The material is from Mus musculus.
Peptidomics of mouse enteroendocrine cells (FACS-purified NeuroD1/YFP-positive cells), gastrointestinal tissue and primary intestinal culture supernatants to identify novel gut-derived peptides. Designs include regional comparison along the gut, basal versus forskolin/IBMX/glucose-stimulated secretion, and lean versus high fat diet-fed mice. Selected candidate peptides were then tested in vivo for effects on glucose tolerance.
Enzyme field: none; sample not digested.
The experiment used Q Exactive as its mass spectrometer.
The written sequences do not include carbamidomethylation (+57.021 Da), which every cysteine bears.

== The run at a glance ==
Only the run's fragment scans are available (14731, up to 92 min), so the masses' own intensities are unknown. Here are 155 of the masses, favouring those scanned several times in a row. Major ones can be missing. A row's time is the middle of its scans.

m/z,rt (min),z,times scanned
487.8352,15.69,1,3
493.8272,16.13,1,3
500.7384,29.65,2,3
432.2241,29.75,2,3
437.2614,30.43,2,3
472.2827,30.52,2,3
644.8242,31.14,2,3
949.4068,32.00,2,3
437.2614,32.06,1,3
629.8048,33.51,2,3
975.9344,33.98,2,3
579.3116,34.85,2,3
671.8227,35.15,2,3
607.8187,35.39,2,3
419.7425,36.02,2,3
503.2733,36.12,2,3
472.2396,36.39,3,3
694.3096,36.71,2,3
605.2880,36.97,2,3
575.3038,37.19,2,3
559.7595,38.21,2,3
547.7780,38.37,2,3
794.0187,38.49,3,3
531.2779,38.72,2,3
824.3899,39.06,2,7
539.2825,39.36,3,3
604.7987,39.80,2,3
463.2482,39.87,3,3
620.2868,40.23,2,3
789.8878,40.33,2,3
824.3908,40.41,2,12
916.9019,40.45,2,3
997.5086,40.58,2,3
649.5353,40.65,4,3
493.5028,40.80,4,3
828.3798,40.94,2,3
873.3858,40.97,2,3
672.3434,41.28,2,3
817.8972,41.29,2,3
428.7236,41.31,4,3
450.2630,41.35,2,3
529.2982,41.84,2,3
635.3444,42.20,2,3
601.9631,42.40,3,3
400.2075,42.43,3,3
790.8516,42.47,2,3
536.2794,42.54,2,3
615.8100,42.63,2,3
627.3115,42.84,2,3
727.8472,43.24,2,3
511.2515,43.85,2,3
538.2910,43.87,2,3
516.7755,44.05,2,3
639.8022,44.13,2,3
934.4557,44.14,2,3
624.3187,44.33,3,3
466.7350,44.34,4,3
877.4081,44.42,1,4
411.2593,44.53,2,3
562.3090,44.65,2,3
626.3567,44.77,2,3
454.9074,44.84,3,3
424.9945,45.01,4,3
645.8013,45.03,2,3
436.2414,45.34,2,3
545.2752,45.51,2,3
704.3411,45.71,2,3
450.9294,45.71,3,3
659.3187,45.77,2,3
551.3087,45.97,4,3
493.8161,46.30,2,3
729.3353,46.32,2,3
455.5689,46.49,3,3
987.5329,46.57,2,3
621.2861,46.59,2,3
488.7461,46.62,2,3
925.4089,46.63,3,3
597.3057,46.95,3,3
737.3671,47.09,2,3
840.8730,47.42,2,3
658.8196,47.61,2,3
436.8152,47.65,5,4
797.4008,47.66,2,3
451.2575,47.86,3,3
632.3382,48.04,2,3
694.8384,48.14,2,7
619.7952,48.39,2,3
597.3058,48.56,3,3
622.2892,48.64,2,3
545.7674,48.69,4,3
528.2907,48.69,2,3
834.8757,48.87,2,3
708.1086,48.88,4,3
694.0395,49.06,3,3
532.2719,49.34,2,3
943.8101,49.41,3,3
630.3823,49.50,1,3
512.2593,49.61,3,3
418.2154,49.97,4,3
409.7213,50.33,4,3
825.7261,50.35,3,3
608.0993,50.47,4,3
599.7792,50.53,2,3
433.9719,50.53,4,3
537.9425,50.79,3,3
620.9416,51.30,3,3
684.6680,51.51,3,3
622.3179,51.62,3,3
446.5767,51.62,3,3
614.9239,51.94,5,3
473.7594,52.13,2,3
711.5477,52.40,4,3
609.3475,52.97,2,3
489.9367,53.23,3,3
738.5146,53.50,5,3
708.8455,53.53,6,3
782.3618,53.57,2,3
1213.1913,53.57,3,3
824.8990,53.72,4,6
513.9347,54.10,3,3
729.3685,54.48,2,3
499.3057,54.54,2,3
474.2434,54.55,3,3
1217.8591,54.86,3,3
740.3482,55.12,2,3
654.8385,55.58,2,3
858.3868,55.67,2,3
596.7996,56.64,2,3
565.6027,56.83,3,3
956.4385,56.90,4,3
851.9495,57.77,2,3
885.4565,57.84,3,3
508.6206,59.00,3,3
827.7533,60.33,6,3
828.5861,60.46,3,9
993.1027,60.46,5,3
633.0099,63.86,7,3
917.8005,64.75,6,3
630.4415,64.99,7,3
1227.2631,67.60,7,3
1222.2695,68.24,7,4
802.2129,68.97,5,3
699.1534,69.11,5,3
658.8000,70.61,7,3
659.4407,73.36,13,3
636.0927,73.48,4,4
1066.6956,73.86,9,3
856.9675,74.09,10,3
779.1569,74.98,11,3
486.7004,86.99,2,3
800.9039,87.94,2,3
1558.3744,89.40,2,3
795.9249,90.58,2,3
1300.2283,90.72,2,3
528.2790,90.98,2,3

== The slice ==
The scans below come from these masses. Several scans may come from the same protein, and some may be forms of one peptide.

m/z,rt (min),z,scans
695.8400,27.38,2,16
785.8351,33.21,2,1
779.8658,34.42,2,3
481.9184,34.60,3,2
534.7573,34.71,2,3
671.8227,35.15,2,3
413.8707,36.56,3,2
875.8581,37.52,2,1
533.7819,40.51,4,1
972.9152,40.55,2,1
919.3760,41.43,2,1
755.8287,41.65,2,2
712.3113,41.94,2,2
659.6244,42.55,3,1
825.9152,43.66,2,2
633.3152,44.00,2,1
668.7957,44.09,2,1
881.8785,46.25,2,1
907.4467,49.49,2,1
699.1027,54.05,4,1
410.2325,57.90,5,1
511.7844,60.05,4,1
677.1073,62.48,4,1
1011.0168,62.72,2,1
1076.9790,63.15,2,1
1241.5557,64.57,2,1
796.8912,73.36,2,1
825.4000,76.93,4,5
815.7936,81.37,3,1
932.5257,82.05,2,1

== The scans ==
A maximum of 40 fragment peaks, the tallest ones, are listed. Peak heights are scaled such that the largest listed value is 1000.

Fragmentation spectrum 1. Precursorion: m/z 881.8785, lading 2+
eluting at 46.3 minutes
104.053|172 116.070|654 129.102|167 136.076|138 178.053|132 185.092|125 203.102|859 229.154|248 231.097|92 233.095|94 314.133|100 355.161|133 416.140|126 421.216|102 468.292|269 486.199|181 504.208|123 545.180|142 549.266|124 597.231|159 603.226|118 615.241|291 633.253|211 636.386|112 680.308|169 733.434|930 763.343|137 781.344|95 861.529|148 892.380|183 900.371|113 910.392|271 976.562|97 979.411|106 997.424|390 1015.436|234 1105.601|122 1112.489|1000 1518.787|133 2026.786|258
Suggested sequence: STMTTEPPPEQMTESP (confidence 0.90)
Identified fragments:
m/z 104.053: imm(M)
m/z 116.070: y1
m/z 185.092: y2-H2O
m/z 203.102: y2
m/z 231.097: int(TE)
m/z 233.095: int(TM)
m/z 314.133: y3-H2O
m/z 355.161: int(PEQ)
m/z 486.199: int(PEQM)
m/z 504.208: b5-H2O
m/z 549.266: int(PPPEQ)
m/z 633.253: b6-H2O
m/z 680.308: int(PPPEQM)
m/z 900.371: y8-H2O
m/z 997.424: y9-H2O
m/z 1015.436: y9
m/z 1112.489: y10

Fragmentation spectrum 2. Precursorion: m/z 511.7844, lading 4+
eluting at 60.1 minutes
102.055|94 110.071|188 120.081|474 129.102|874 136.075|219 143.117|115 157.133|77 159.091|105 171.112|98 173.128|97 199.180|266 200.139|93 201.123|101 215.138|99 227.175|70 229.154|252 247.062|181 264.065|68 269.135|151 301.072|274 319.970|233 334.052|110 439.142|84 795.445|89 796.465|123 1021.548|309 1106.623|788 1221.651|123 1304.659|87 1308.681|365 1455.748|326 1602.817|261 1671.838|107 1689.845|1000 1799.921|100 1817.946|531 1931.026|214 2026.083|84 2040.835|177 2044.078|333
Suggested sequence: LLKSFFSDKRTTTTRVGS (confidence 0.90)
Identified fragments:
m/z 120.081: imm(F)
m/z 199.180: a2
m/z 227.175: b2
m/z 1106.623: y10
m/z 1221.651: y11
m/z 1308.681: y12
m/z 1455.748: y13
m/z 1602.817: y14
m/z 1671.838: y15-H2O
m/z 1689.845: y15
m/z 1799.921: y16-H2O
m/z 1817.946: y16
m/z 1931.026: y17

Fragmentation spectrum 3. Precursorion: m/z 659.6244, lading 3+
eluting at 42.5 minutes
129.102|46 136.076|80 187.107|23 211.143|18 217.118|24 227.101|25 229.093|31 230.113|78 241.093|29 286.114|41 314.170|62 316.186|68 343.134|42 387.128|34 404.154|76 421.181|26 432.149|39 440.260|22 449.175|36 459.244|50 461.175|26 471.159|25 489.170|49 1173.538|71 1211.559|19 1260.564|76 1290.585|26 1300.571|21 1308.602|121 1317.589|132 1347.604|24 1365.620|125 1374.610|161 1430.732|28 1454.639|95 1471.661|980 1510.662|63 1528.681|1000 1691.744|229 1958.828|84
Suggested sequence: GGGNYGPGGSGGSGGYGGRSRY (confidence 0.90)
Identified fragments:
m/z 136.076: imm(Y)
m/z 229.093: int(GGN)
m/z 286.114: b4
m/z 421.181: a5
m/z 432.149: b5-NH3
m/z 449.175: b5
m/z 489.170: b6-NH3
m/z 1173.538: y12
m/z 1260.564: y13
m/z 1300.571: y14-NH3
m/z 1317.589: y14
m/z 1374.610: y15
m/z 1454.639: y16-NH3
m/z 1471.661: y16
m/z 1510.662: y17-H2O
m/z 1528.681: y17
m/z 1691.744: y18

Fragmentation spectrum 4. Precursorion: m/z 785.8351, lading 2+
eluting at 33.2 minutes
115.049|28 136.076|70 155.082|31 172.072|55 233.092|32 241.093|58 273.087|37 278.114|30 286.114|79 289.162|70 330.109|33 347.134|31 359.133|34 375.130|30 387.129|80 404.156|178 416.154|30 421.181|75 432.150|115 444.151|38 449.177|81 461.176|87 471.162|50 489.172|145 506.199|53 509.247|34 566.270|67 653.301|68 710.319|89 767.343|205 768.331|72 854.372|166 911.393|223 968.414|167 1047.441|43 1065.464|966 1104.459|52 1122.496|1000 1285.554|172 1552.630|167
Against scan 3, this peptide measures about 406.20 Da lighter. Shared peaks include scan 3's b4 and b5. Shifted by that mass: scan 3's y12 to 767.343 (y9 here), y13 to 854.372 (y10 here), y14 to 911.393 (y11 here), y15 to 968.414 (y12 here), y16 to 1065.464 (y13 here).
Suggested sequence: GGGNYGPGGSGGSGGYGGR (confidence 0.99)
Identified fragments:
m/z 115.049: b2
m/z 136.076: imm(Y)
m/z 155.082: int(GP)
m/z 172.072: b3
m/z 278.114: int(NY)
m/z 286.114: b4
m/z 289.162: y3
m/z 421.181: a5
m/z 432.150: b5-NH3
m/z 449.177: b5
m/z 489.172: b6-NH3
m/z 506.199: b6
m/z 509.247: y5
m/z 566.270: y6
m/z 653.301: y7
m/z 710.319: y8
m/z 767.343: y9
m/z 854.372: y10
m/z 911.393: y11
m/z 968.414: y12
m/z 1065.464: y13
m/z 1122.496: y14
m/z 1285.554: y15

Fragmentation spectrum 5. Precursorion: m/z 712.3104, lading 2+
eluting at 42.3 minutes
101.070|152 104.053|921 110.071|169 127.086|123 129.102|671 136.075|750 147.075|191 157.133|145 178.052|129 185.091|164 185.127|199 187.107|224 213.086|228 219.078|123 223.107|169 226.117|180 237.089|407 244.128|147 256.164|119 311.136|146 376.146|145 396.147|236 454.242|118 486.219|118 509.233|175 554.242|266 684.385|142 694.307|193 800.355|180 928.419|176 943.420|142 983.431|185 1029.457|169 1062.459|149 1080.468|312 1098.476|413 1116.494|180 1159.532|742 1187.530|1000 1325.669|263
Suggested sequence: [Acetyl]-TSYSYRQTSAMS (confidence 0.99)
Identified fragments:
m/z 101.070: imm(Q)
m/z 104.053: imm(M)
m/z 136.075: imm(Y)
m/z 213.086: b2-H2O
m/z 219.078: y2-H2O
m/z 237.089: y2
m/z 376.146: b3-H2O
m/z 800.355: b6
m/z 928.419: b7
m/z 943.420: y8
m/z 1029.457: b8
m/z 1098.476: b9-H2O
m/z 1116.494: b9
m/z 1159.532: a10
m/z 1187.530: b10

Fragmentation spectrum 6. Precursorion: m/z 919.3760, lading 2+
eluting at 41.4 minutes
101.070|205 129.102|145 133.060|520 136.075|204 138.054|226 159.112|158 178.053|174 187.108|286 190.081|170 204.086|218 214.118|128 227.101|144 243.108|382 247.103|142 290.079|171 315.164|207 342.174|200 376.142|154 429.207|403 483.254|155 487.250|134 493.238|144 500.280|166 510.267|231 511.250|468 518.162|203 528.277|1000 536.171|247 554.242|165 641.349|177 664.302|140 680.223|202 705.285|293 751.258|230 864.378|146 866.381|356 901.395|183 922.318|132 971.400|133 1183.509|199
Suggested sequence: SVQNVIDCGNAGSCEGGN (confidence 0.99)
Identified fragments:
m/z 101.070: imm(Q)
m/z 133.060: y1
m/z 159.112: a2
m/z 187.108: b2
m/z 190.081: y2
m/z 214.118: int(NV)
m/z 243.108: int(QN)
m/z 247.103: y3
m/z 290.079: int(CE)
m/z 315.164: b3
m/z 342.174: int(VQN)
m/z 376.142: y4
m/z 429.207: b4
m/z 500.280: a5
m/z 510.267: b5-H2O
m/z 511.250: b5-NH3
m/z 518.162: y5-H2O
m/z 528.277: b5
m/z 536.171: y5
m/z 641.349: b6
m/z 680.223: y7
m/z 751.258: y8
m/z 922.318: y10

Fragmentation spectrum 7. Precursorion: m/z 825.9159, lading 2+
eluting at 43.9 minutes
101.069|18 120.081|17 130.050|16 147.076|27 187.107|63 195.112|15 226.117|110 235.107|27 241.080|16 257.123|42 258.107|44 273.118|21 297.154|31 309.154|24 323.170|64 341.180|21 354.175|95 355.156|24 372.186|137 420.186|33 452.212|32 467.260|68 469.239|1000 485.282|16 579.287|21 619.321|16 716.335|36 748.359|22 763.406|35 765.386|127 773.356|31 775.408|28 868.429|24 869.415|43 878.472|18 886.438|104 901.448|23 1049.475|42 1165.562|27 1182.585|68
Suggested sequence: FSGQPQQLPAQPPQQ (confidence 0.99)
Identified fragments:
m/z 101.069: imm(Q)
m/z 120.081: imm(F)
m/z 130.050: y1-NH3
m/z 147.076: y1
m/z 195.112: int(PP)
m/z 226.117: int(QP)
m/z 235.107: b2
m/z 257.123: y2-H2O
m/z 258.107: y2-NH3
m/z 273.118: int(SGQ)
m/z 297.154: int(PAQ)
m/z 323.170: int(QPP)
m/z 354.175: y3-H2O
m/z 355.156: y3-NH3
m/z 372.186: y3
m/z 420.186: b4
m/z 452.212: y4-NH3
m/z 467.260: int(PQQL)
m/z 469.239: y4
m/z 619.321: int(PAQPPQ)
m/z 748.359: y7-NH3
m/z 765.386: y7
m/z 773.356: b7
m/z 868.429: b8-H2O
m/z 869.415: b8-NH3
m/z 878.472: y8
m/z 886.438: b8
m/z 1165.562: b11-NH3
m/z 1182.585: b11

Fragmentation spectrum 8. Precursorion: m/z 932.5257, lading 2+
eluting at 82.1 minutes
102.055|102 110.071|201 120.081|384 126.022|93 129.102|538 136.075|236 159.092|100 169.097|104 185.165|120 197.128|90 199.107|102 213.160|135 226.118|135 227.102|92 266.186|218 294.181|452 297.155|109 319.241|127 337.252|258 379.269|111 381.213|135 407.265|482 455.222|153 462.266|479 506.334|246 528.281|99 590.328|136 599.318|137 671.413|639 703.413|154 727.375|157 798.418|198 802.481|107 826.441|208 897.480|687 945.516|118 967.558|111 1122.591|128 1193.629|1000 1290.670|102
Suggested sequence: APPSVFAQVPQAPPVLVF (confidence 0.90)
Identified fragments:
m/z 120.081: imm(F)
m/z 169.097: b2
m/z 294.181: int(PPV)
m/z 297.155: int(PQA)
m/z 381.213: int(PPSV)
m/z 407.265: int(PPVL)
m/z 506.334: int(PPVLV)
m/z 528.281: int(PPSVF)
m/z 590.328: int(PQAPPV)
m/z 599.318: b6
m/z 671.413: y6
m/z 798.418: b8
m/z 897.480: b9
m/z 967.558: y9
m/z 1122.591: b11
m/z 1193.629: b12
m/z 1290.670: b13

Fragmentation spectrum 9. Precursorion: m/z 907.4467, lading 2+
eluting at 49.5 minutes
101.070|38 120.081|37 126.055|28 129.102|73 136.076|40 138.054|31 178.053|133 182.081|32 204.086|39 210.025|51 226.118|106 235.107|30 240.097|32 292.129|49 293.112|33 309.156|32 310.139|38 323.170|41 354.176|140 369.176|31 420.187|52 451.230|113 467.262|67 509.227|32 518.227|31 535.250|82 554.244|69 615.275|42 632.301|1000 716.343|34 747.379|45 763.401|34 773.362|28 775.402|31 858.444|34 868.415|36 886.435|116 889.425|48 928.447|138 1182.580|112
Compared with scan 7, the neutral mass is about 163.06 Da heavier. Shared peaks include scan 7's b2, b4, b7, b8 and b11. Shifted by that mass: scan 7's y1 to 310.139 (y2 here), y3 to 535.250 (y4 here), y4 to 632.301 (y5 here), y7 to 928.447 (y8 here).
Suggested sequence: FSGQPQQLPAQPPQQY (confidence 0.99)
Identified fragments:
m/z 101.070: imm(Q)
m/z 120.081: imm(F)
m/z 136.076: imm(Y)
m/z 182.081: y1
m/z 226.118: int(QP)
m/z 235.107: b2
m/z 292.129: b3
m/z 293.112: y2-NH3
m/z 310.139: y2
m/z 323.170: int(QPP)
m/z 354.176: int(QPQ)
m/z 420.187: b4
m/z 451.230: int(QPPQ)
m/z 467.262: int(PQQL)
m/z 518.227: y4-NH3
m/z 535.250: y4
m/z 615.275: y5-NH3
m/z 632.301: y5
m/z 773.362: b7
m/z 858.444: a8
m/z 886.435: b8
m/z 928.447: y8
m/z 1182.580: b11

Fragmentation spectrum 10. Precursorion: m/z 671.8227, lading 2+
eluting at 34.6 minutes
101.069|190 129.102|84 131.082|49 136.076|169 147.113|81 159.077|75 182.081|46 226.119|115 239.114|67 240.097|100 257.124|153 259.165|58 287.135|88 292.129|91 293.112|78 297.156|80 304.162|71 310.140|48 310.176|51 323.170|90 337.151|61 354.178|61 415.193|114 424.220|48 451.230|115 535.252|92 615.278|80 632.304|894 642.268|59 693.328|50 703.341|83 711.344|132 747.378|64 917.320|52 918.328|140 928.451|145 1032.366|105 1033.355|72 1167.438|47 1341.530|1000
Suggested sequence: SAQQPQAPPQQY (confidence 0.99)
Identified fragments:
m/z 131.082: a2
m/z 136.076: imm(Y)
m/z 159.077: b2
m/z 182.081: y1
m/z 226.119: int(QP)
m/z 257.124: int(QQ)
m/z 287.135: b3
m/z 292.129: y2-H2O
m/z 293.112: y2-NH3
m/z 297.156: int(PQA)
m/z 310.140: y2
m/z 323.170: int(PPQ)
m/z 354.178: int(QQP)
m/z 415.193: b4
m/z 451.230: int(PPQQ)
m/z 535.252: y4
m/z 615.278: y5-NH3
m/z 632.304: y5
m/z 693.328: b7-H2O
m/z 703.341: y6
m/z 711.344: b7
m/z 928.451: y8

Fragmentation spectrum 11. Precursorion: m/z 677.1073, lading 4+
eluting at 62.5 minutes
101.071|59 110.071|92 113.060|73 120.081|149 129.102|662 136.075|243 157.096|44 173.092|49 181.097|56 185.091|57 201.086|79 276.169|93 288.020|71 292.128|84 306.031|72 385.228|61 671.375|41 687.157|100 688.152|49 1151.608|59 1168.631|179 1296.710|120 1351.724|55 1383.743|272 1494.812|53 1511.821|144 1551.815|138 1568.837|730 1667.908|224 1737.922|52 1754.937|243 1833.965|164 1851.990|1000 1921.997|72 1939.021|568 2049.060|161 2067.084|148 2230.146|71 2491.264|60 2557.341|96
Suggested sequence: FKAEYQSPSVGQSKGYFLFRPRN-[Amidated] (confidence 0.98)
Identified fragments:
m/z 101.071: imm(Q)
m/z 120.081: imm(F)
m/z 129.102: int(VG-CO)
m/z 136.075: imm(Y)
m/z 157.096: int(VG)
m/z 173.092: int(AE-CO)
m/z 185.091: int(SP)
m/z 201.086: int(AE)
m/z 276.169: b2
m/z 292.128: int(YQ)
m/z 385.228: y3
m/z 671.375: y5-NH3
m/z 1151.608: y9-NH3
m/z 1168.631: y9
m/z 1511.821: y12
m/z 1551.815: y13-NH3
m/z 1568.837: y13
m/z 1667.908: y14
m/z 1737.922: y15-NH3
m/z 1754.937: y15
m/z 1833.965: y16-H2O
m/z 1851.990: y16
m/z 1921.997: y17-NH3
m/z 1939.021: y17
m/z 2049.060: y18-H2O
m/z 2067.084: y18
m/z 2230.146: y19

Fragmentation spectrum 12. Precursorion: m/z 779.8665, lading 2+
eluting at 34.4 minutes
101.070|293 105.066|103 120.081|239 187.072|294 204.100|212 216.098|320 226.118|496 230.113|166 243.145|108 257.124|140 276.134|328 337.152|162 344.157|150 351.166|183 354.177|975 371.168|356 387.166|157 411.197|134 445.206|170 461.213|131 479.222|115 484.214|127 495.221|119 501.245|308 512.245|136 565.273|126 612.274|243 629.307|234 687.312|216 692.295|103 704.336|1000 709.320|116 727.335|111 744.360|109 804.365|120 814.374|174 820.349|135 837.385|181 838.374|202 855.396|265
Suggested sequence: SQQTGPQQPQQFQG (confidence 0.99)
Identified fragments:
m/z 101.070: imm(Q)
m/z 120.081: imm(F)
m/z 187.072: y2-NH3
m/z 204.100: y2
m/z 216.098: b2
m/z 226.118: int(PQ)
m/z 230.113: int(QT)
m/z 257.124: int(QQ)
m/z 276.134: int(QF)
m/z 344.157: b3
m/z 351.166: y3
m/z 354.177: int(PQQ)
m/z 411.197: int(GPQQ)
m/z 445.206: b4
m/z 461.213: y4-H2O
m/z 479.222: y4
m/z 484.214: b5-H2O
m/z 501.245: int(PQQF)
m/z 629.307: int(PQQFQ)
m/z 687.312: y6-NH3
m/z 704.336: y6
m/z 709.320: b7-H2O
m/z 727.335: b7
m/z 837.385: b8-H2O
m/z 838.374: b8-NH3
m/z 855.396: b8

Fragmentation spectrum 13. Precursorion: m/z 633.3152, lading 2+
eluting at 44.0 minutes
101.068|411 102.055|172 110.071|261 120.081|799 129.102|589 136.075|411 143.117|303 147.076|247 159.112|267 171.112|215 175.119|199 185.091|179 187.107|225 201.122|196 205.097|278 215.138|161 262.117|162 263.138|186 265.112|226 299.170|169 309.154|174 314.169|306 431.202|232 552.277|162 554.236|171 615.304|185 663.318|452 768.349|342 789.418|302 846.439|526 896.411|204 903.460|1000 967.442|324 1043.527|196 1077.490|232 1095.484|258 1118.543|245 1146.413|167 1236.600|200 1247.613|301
Suggested sequence: FGGTGGGSVRIGSGG (confidence 0.90)
Identified fragments:
m/z 120.081: imm(F)
m/z 205.097: b2
m/z 262.117: b3
m/z 789.418: y9
m/z 846.439: y10
m/z 903.460: y11
m/z 1043.527: y13-H2O
m/z 1118.543: y14

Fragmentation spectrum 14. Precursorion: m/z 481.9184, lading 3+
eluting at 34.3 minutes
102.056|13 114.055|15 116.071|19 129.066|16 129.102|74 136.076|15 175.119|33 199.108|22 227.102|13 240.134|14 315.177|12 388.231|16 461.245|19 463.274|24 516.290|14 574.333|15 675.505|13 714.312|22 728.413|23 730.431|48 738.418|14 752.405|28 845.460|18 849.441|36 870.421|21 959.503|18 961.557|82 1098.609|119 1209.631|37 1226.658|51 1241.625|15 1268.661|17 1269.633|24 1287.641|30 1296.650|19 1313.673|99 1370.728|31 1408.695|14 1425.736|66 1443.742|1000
Suggested sequence: [Acetyl]-ASQRNDRIQASR (confidence 0.99)
Identified fragments:
m/z 114.055: b1
m/z 175.119: y1
m/z 315.177: y3-H2O
m/z 461.245: y4
m/z 574.333: y5
m/z 714.312: b6
m/z 730.431: y6
m/z 845.460: y7
m/z 870.421: b7
m/z 959.503: y8
m/z 1269.633: b11
m/z 1313.673: y11-NH3
m/z 1443.742: p

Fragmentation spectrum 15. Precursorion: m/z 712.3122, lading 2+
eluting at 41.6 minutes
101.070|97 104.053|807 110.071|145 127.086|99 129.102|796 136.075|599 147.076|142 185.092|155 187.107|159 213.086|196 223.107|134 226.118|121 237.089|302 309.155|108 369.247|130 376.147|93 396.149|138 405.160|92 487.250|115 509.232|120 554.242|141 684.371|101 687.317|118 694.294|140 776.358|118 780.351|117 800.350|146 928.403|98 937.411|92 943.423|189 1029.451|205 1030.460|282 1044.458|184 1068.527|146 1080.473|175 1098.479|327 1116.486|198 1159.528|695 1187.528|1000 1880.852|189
Same precursor as scan 5. The peaks in common include that scan's b6, b7, b8, b9, b10, y2 and y8.
Suggested sequence: [Acetyl]-TSYSYRQTSAMS (confidence 0.99)
Identified fragments:
m/z 101.070: imm(Q)
m/z 104.053: imm(M)
m/z 136.075: imm(Y)
m/z 213.086: b2-H2O
m/z 237.089: y2
m/z 376.147: b3-H2O
m/z 780.351: y7
m/z 800.350: b6
m/z 928.403: b7
m/z 943.423: y8
m/z 1029.451: b8
m/z 1030.460: y9
m/z 1098.479: b9-H2O
m/z 1116.486: b9
m/z 1159.528: a10
m/z 1187.528: b10

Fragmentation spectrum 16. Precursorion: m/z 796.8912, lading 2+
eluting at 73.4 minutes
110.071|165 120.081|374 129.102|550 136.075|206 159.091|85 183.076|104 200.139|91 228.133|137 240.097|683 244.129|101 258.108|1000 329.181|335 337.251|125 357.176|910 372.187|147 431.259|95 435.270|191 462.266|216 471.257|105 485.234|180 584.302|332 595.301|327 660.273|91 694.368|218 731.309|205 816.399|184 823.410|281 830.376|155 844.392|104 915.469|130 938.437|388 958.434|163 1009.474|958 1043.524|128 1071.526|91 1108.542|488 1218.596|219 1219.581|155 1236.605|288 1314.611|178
Suggested sequence: [Acetyl]-ASGVQVADEVCRIF (confidence 0.99)
Identified fragments:
m/z 120.081: imm(F)
m/z 183.076: b2-H2O
m/z 200.139: int(VQ-CO)
m/z 228.133: int(VQ)
m/z 240.097: b3-H2O
m/z 244.129: int(SGV)
m/z 258.108: b3
m/z 329.181: a4
m/z 357.176: b4
m/z 372.187: int(SGVQ)
m/z 435.270: y3
m/z 485.234: b5
m/z 584.302: b6
m/z 595.301: y4
m/z 694.368: y5
m/z 823.410: y6
m/z 938.437: y7
m/z 1009.474: y8
m/z 1108.542: y9
m/z 1218.596: y10-H2O
m/z 1219.581: y10-NH3
m/z 1236.605: y10
m/z 1314.611: b12

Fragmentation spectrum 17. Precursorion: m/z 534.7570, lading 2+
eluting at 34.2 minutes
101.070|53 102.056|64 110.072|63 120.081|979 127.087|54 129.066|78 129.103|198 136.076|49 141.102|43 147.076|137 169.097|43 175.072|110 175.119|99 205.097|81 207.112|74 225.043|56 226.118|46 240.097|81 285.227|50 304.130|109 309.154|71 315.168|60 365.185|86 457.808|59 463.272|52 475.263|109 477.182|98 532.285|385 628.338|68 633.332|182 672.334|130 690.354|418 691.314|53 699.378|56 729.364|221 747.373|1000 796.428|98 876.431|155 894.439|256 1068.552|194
Suggested sequence: SSFGGTGGGSVR (confidence 0.99)
Identified fragments:
m/z 120.081: imm(F)
m/z 147.076: a2
m/z 175.072: b2
m/z 175.119: y1
m/z 205.097: int(FG)
m/z 304.130: b3-H2O
m/z 365.185: y9-H2O^2+
m/z 475.263: y5
m/z 532.285: y6
m/z 633.332: y7
m/z 690.354: y8
m/z 729.364: y9-H2O
m/z 747.373: y9
m/z 876.431: y10-H2O
m/z 894.439: y10

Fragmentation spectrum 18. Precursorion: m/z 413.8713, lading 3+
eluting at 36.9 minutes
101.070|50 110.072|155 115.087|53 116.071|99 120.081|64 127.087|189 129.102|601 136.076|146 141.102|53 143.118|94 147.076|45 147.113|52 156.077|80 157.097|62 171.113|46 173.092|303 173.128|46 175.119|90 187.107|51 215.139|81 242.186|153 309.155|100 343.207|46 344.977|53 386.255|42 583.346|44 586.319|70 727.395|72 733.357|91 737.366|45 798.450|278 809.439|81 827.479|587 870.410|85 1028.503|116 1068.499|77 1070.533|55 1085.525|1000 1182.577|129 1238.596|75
Suggested sequence: GPGGPRGGPSGGMR (confidence 0.70); GPAGANGEKGEVGP (confidence 0.10)
The fragments do not clearly separate these candidates.
Identified fragments (first sequence):
m/z 127.087: a2
m/z 175.119: y1
m/z 309.155: int(PGGP)
m/z 1028.503: y11
m/z 1068.499: y12-NH3
m/z 1085.525: y12
m/z 1182.577: y13

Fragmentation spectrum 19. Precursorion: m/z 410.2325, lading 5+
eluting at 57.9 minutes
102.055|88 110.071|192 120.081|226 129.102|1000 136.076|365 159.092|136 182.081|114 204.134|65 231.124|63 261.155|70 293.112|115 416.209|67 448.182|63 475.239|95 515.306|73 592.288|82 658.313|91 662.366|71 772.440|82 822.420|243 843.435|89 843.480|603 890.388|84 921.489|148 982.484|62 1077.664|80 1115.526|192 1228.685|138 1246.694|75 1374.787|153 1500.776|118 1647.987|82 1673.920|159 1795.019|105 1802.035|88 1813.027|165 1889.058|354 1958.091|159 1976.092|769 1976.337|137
Suggested sequence: ASSKDAIKKKFPGIKHEY (confidence 0.99)
Identified fragments:
m/z 102.055: imm(E)
m/z 110.071: imm(H)
m/z 120.081: imm(F)
m/z 136.076: imm(Y)
m/z 182.081: y1
m/z 293.112: y2-H2O
m/z 448.182: y3
m/z 843.435: y7
m/z 1228.685: y10-H2O
m/z 1246.694: y10
m/z 1374.787: y11
m/z 1673.920: y14
m/z 1802.035: y15
m/z 1889.058: y16
m/z 1958.091: y17-H2O
m/z 1976.092: y17

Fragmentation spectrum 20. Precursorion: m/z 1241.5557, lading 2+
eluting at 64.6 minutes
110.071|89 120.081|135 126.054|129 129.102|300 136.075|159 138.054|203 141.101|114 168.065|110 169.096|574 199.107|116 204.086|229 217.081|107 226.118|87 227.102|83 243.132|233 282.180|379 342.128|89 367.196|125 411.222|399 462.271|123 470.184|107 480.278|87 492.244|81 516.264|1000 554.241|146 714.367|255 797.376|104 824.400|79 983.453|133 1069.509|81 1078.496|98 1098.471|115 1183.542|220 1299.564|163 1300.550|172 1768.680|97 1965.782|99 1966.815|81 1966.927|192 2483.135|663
Suggested sequence: TDKFTGFWDSNPEDQPTPAIES (confidence 0.90)
Identified fragments:
m/z 120.081: imm(F)
m/z 217.081: b2
m/z 282.180: int(PAI)
m/z 342.128: int(PED)
m/z 367.196: int(PTPA)
m/z 411.222: int(PAIE)
m/z 470.184: int(PEDQ)
m/z 480.278: int(PTPAI)
m/z 492.244: b4
m/z 516.264: y5
m/z 714.367: y7
m/z 797.376: b7
m/z 824.400: y8-H2O
m/z 983.453: b8
m/z 1098.471: b9
m/z 1183.542: y11
m/z 1299.564: b11
m/z 1966.815: b17

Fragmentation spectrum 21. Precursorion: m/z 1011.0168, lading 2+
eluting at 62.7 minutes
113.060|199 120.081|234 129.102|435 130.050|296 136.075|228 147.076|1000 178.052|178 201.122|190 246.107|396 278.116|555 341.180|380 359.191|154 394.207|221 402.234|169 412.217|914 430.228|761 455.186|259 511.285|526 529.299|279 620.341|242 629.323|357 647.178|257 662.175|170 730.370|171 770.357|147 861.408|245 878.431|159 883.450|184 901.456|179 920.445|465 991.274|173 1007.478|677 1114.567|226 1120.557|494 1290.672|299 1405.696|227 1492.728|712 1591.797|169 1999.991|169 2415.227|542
Suggested sequence: SGTLAVSDGLLSGNEKITMQ (confidence 0.99)
Identified fragments:
m/z 130.050: y1-NH3
m/z 147.076: y1
m/z 201.122: int(LS)
m/z 246.107: b3
m/z 278.116: y2
m/z 341.180: b4-H2O
m/z 359.191: b4
m/z 402.234: a5
m/z 412.217: b5-H2O
m/z 430.228: b5
m/z 511.285: b6-H2O
m/z 529.299: b6
m/z 620.341: y5
m/z 770.357: b9-H2O
m/z 883.450: b10-H2O
m/z 901.456: b10
m/z 920.445: y8
m/z 1007.478: y9
m/z 1120.557: y10
m/z 1290.672: y12
m/z 1405.696: y13
m/z 1492.728: y14
m/z 1591.797: y15

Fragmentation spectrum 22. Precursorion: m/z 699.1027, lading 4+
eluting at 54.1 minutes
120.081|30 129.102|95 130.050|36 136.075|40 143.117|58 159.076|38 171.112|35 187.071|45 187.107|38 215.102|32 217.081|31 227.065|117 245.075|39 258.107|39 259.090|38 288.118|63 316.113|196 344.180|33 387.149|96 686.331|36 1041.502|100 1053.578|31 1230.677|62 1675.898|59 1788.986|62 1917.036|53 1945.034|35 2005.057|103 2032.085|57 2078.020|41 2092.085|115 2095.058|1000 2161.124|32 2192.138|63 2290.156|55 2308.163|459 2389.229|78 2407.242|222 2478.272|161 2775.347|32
Suggested sequence: unknown

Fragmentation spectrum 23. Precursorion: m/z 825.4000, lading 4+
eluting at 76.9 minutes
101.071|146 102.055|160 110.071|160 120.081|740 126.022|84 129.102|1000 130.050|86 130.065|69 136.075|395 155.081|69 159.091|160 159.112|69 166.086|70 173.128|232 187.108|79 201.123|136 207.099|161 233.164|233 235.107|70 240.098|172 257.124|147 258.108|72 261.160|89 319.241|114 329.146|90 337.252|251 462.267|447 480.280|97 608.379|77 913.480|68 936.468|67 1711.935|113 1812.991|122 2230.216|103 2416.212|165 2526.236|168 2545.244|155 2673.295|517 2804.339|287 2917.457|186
Suggested sequence: not identified

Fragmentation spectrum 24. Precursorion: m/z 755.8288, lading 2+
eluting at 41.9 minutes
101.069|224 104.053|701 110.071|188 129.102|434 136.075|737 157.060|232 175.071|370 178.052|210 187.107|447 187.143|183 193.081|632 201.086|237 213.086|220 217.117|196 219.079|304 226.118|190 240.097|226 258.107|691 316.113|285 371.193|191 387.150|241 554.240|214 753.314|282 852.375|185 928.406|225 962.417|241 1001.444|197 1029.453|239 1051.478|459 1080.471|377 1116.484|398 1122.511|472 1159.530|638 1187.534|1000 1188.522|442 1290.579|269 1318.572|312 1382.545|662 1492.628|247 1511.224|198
Relative to scan 15, this peptide measures about 87.03 Da heavier. The peaks in common include that scan's b7, b8, b9 and b10.
Suggested sequence: [Acetyl]-TSYSYRQTSAMSS (confidence 0.90)
Identified fragments:
m/z 101.069: imm(Q)
m/z 104.053: imm(M)
m/z 136.075: imm(Y)
m/z 175.071: y2-H2O
m/z 193.081: y2
m/z 213.086: b2-H2O
m/z 928.406: b7
m/z 1029.453: b8
m/z 1116.484: b9
m/z 1159.530: a10
m/z 1187.534: b10
m/z 1318.572: b11

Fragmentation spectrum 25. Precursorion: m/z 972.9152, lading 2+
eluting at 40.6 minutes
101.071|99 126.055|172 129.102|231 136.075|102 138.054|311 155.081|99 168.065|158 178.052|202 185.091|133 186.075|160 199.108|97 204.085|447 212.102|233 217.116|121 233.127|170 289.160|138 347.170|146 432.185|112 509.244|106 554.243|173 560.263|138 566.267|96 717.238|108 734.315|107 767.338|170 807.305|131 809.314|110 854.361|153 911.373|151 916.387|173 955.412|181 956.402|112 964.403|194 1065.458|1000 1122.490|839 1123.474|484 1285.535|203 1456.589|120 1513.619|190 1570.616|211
Against scan 4, the neutral mass is about 374.16 Da heavier. Shared peaks include scan 4's y5, y6, y9, y10, y11, y13, y14 and y15.
Suggested sequence: GGPYGGGNYGPGGSGGSGGYGGR (confidence 0.90)
Identified fragments:
m/z 136.075: imm(Y)
m/z 155.081: int(GP)
m/z 212.102: b3
m/z 289.160: y3
m/z 432.185: b5
m/z 509.244: y5
m/z 566.267: y6
m/z 767.338: y9
m/z 854.361: y10
m/z 911.373: y11
m/z 964.403: p-NH3^2+
m/z 1065.458: y13
m/z 1122.490: y14
m/z 1285.535: y15
m/z 1456.589: y17
m/z 1513.619: y18

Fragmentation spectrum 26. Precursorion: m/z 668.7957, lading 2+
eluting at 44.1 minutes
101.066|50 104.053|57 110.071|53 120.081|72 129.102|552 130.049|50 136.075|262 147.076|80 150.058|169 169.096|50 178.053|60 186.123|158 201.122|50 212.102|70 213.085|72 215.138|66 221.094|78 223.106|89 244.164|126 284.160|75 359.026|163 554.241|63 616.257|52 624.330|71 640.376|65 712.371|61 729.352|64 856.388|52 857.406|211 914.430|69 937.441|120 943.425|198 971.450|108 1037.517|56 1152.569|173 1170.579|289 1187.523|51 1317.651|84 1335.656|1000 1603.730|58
Against scan 5, this peptide measures about 87.03 Da lighter. Shared peaks include scan 5's b10. Moved by the same mass: scan 5's y2 to 150.058 (y1 here), y8 to 856.388 (y7 here).
Suggested sequence: [Acetyl]-TSYSYRQTSAM (confidence 0.90)
Identified fragments:
m/z 104.053: imm(M)
m/z 136.075: imm(Y)
m/z 150.058: y1
m/z 213.085: b2-H2O
m/z 221.094: y2
m/z 856.388: y7
m/z 943.425: y8
m/z 1187.523: b10

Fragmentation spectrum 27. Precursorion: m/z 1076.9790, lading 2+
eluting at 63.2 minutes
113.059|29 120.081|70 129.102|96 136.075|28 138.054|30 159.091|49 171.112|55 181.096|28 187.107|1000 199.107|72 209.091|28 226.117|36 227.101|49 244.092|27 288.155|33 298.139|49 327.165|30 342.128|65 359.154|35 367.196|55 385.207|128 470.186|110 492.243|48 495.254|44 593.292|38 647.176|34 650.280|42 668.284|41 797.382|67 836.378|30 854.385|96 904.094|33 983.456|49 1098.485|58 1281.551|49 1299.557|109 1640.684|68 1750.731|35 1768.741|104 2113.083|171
Against scan 20, the neutral mass is about 329.15 Da lighter. Shared peaks include that scan's b4, b7, b8, b9 and b11. Shifted by that mass: scan 20's y5 to 187.107 (y2 here), y7 to 385.207 (y4 here), y11 to 854.385 (y8 here).
Suggested sequence: TDKFTGFWDSNPEDQPTPA (confidence 0.99)
Identified fragments:
m/z 120.081: imm(F)
m/z 159.091: imm(W)
m/z 171.112: int(PT-CO)
m/z 181.096: int(PT-H2O)
m/z 187.107: y2
m/z 199.107: int(PT)
m/z 209.091: int(PE-H2O)
m/z 226.117: int(QP)
m/z 227.101: int(PE)
m/z 244.092: int(DQ)
m/z 288.155: y3
m/z 327.165: b3-H2O
m/z 342.128: int(PED)
m/z 367.196: y4-H2O
m/z 385.207: y4
m/z 470.186: int(PEDQ)
m/z 492.243: b4
m/z 495.254: y5-H2O
m/z 593.292: b5
m/z 650.280: b11^2+
m/z 668.284: int(PEDQPT)
m/z 797.382: b7
m/z 836.378: y8-H2O
m/z 854.385: y8
m/z 983.456: b8
m/z 1098.485: b9
m/z 1281.551: b11-H2O
m/z 1299.557: b11
m/z 1640.684: b14
m/z 1750.731: b15-H2O
m/z 1768.741: b15

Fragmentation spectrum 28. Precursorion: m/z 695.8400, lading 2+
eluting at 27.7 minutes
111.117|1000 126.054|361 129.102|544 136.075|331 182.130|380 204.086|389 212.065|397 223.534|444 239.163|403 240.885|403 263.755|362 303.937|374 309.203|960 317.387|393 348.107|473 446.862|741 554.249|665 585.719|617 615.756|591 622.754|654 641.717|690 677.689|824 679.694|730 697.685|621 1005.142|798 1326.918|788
Suggested sequence: KALGCHAVVGYSE (confidence 0.60)
Identified fragments:
m/z 136.075: imm(Y)
m/z 182.130: b2-H2O
m/z 554.249: y5

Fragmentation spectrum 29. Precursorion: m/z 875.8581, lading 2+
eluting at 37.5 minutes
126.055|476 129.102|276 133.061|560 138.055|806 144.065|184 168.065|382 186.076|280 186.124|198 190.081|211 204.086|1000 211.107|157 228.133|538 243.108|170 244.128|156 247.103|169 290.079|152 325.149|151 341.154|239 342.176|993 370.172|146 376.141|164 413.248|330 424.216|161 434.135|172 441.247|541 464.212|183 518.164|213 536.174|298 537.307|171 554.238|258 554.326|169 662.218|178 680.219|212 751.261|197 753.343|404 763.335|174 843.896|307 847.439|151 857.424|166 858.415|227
Compared with scan 6, the neutral mass is about 87.04 Da lighter. The peaks in common include scan 6's y1, y2, y3, y4, y5, y7 and y8. Shifted by that mass: scan 6's b3 to 228.133 (b2 here), b4 to 342.176 (b3 here), b5 to 441.247 (b4 here), b6 to 554.326 (b5 here).
Suggested sequence: VQNVIDCGNAGSCEGGN (confidence 0.99)
Identified fragments:
m/z 133.061: y1
m/z 190.081: y2
m/z 211.107: b2-NH3
m/z 228.133: b2
m/z 243.108: int(QN)
m/z 247.103: y3
m/z 290.079: int(CE)
m/z 325.149: b3-NH3
m/z 342.176: b3
m/z 376.141: y4
m/z 413.248: a4
m/z 424.216: b4-NH3
m/z 434.135: int(GSCE)
m/z 441.247: b4
m/z 518.164: y5-H2O
m/z 536.174: y5
m/z 537.307: b5-NH3
m/z 554.326: b5
m/z 662.218: y7-H2O
m/z 680.219: y7
m/z 751.261: y8

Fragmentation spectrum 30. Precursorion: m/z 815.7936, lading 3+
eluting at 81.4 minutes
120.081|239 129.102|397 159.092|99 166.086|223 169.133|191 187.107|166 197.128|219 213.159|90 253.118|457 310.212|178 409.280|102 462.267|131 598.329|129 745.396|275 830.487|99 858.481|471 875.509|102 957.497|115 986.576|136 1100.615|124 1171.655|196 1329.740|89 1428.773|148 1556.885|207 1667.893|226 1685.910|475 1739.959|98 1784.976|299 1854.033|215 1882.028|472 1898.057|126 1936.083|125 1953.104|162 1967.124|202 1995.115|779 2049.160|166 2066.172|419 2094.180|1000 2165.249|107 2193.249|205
Suggested sequence: [Acetyl]-AGRISAFLKNAWAKEPVLVVSF (confidence 0.99)
Identified fragments:
m/z 120.081: imm(F)
m/z 159.092: imm(W)
m/z 166.086: y1
m/z 169.133: int(PV-CO)
m/z 187.107: int(VS)
m/z 197.128: int(PV)
m/z 213.159: int(VL)
m/z 253.118: y2
m/z 310.212: int(PVL)
m/z 409.280: int(PVLV)
m/z 598.329: b6
m/z 745.396: b7
m/z 830.487: a8
m/z 858.481: b8
m/z 986.576: b9
m/z 1100.615: b10
m/z 1171.655: b11
m/z 1428.773: b13
m/z 1667.893: b15-H2O
m/z 1685.910: b15
m/z 1854.033: a17
m/z 1882.028: b17
m/z 1967.124: a18
m/z 1995.115: b18
m/z 2094.180: b19
m/z 2165.249: a20
m/z 2193.249: b20

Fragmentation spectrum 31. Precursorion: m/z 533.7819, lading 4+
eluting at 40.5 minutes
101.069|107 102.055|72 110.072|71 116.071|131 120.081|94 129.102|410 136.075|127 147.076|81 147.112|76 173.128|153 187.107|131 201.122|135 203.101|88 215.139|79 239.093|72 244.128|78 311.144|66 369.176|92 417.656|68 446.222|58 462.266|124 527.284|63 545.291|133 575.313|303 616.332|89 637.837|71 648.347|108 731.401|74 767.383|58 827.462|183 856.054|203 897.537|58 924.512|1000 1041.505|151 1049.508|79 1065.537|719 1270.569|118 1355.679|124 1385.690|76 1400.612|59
Suggested sequence: KTDTVANQGTKQEGVSNQVK (confidence 0.90)
Identified fragments:
m/z 102.055: imm(E)
m/z 129.102: y1-H2O
m/z 147.112: y1
m/z 446.222: b4
m/z 527.284: b5-H2O
m/z 545.291: b5
m/z 575.313: y5
m/z 616.332: b6
m/z 637.837: y12^2+
m/z 731.401: y7
m/z 1385.690: y13-NH3

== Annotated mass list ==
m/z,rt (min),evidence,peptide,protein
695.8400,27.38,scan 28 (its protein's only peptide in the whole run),KALGCHAVVGYSE (uncertain),"C2cd5, if the peptide is right (rests on one peptide)"
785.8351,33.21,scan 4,GGGNYGPGGSGGSGGYGGR,Hnrnpa2b1
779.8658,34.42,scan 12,SQQTGPQQPQQFQG,Tfg
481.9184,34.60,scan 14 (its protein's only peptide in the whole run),[Acetyl]-ASQRNDRIQASR,Gpt (rests on one peptide)
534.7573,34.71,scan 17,SSFGGTGGGSVR,Krt19 (or a close relative)
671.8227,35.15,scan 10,SAQQPQAPPQQY,Tfg
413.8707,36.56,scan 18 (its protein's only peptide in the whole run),GPGGPRGGPSGGMR (uncertain),"G3bp1, if the peptide is right (rests on one peptide)"
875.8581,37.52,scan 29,VQNVIDCGNAGSCEGGN,Ctsz
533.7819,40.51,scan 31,KTDTVANQGTKQEGVSNQVK,Rrbp1
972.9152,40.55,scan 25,GGPYGGGNYGPGGSGGSGGYGGR,Hnrnpa2b1
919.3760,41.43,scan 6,SVQNVIDCGNAGSCEGGN,Ctsz
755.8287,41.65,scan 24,[Acetyl]-TSYSYRQTSAMSS,Krt19 (or a close relative)
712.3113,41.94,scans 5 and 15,[Acetyl]-TSYSYRQTSAMS,Krt19 (or a close relative)
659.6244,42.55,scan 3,GGGNYGPGGSGGSGGYGGRSRY,Hnrnpa2b1
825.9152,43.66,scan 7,FSGQPQQLPAQPPQQ,Tfg
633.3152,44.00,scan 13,FGGTGGGSVRIGSGG,Krt19 (or a close relative)
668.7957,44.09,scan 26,[Acetyl]-TSYSYRQTSAM,Krt19 (or a close relative)
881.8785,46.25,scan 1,STMTTEPPPEQMTESP,Tpd52
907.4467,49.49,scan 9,FSGQPQQLPAQPPQQY,Tfg
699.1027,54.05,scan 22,unlabelled,-
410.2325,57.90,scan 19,ASSKDAIKKKFPGIKHEY,Dstn
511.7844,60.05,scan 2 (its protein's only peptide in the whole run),LLKSFFSDKRTTTTRVGS,Tmed7 (rests on one peptide)
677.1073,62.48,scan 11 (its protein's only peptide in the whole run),FKAEYQSPSVGQSKGYFLFRPRN-[Amidated],Nmu (rests on one peptide)
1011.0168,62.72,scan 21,SGTLAVSDGLLSGNEKITMQ,Krt19 (or a close relative)
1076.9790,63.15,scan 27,TDKFTGFWDSNPEDQPTPA,Apoc3
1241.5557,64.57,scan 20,TDKFTGFWDSNPEDQPTPAIES,Apoc3
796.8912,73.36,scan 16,[Acetyl]-ASGVQVADEVCRIF,Dstn
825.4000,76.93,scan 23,unlabelled,-
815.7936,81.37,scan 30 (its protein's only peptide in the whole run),[Acetyl]-AGRISAFLKNAWAKEPVLVVSF,Ndufa3 (rests on one peptide)
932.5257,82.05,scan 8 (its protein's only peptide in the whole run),APPSVFAQVPQAPPVLVF,Got1 (rests on one peptide)

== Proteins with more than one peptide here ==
- Scans 3, 4 and 25: 3 peptides of Heterogeneous nuclear ribonucleoproteins A2/B1 (Hnrnpa2b1, O88569). These scans cover residues 328-353 of its 353 residues.
- Scans 5, 13, 15, 17, 21, 24 and 26: 6 peptides of Keratin, type I cytoskeletal 19 (Krt19, P19001). These scans cover residues 2-29 and 69-88 of its 403 residues.
- Scans 6 and 29: 2 peptides of Cathepsin Z (Ctsz, Q9WUU7). These scans cover residues 121-138 of its 306 residues.
- Scans 7, 9, 10 and 12: 4 peptides of TFG protein (Tfg, Q9Z1A1). These scans cover residues 254-265, 274-287 and 301-316 of its 397 residues.
- Scans 16 and 19: 2 peptides of Destrin (Dstn, Q9R0P5). These scans cover residues 2-15 and 118-135 of its 165 residues.
- Scans 20 and 27: 2 peptides of Apolipoprotein C-III (Apoc3, P33622). These scans cover residues 78-99 of its 99 residues.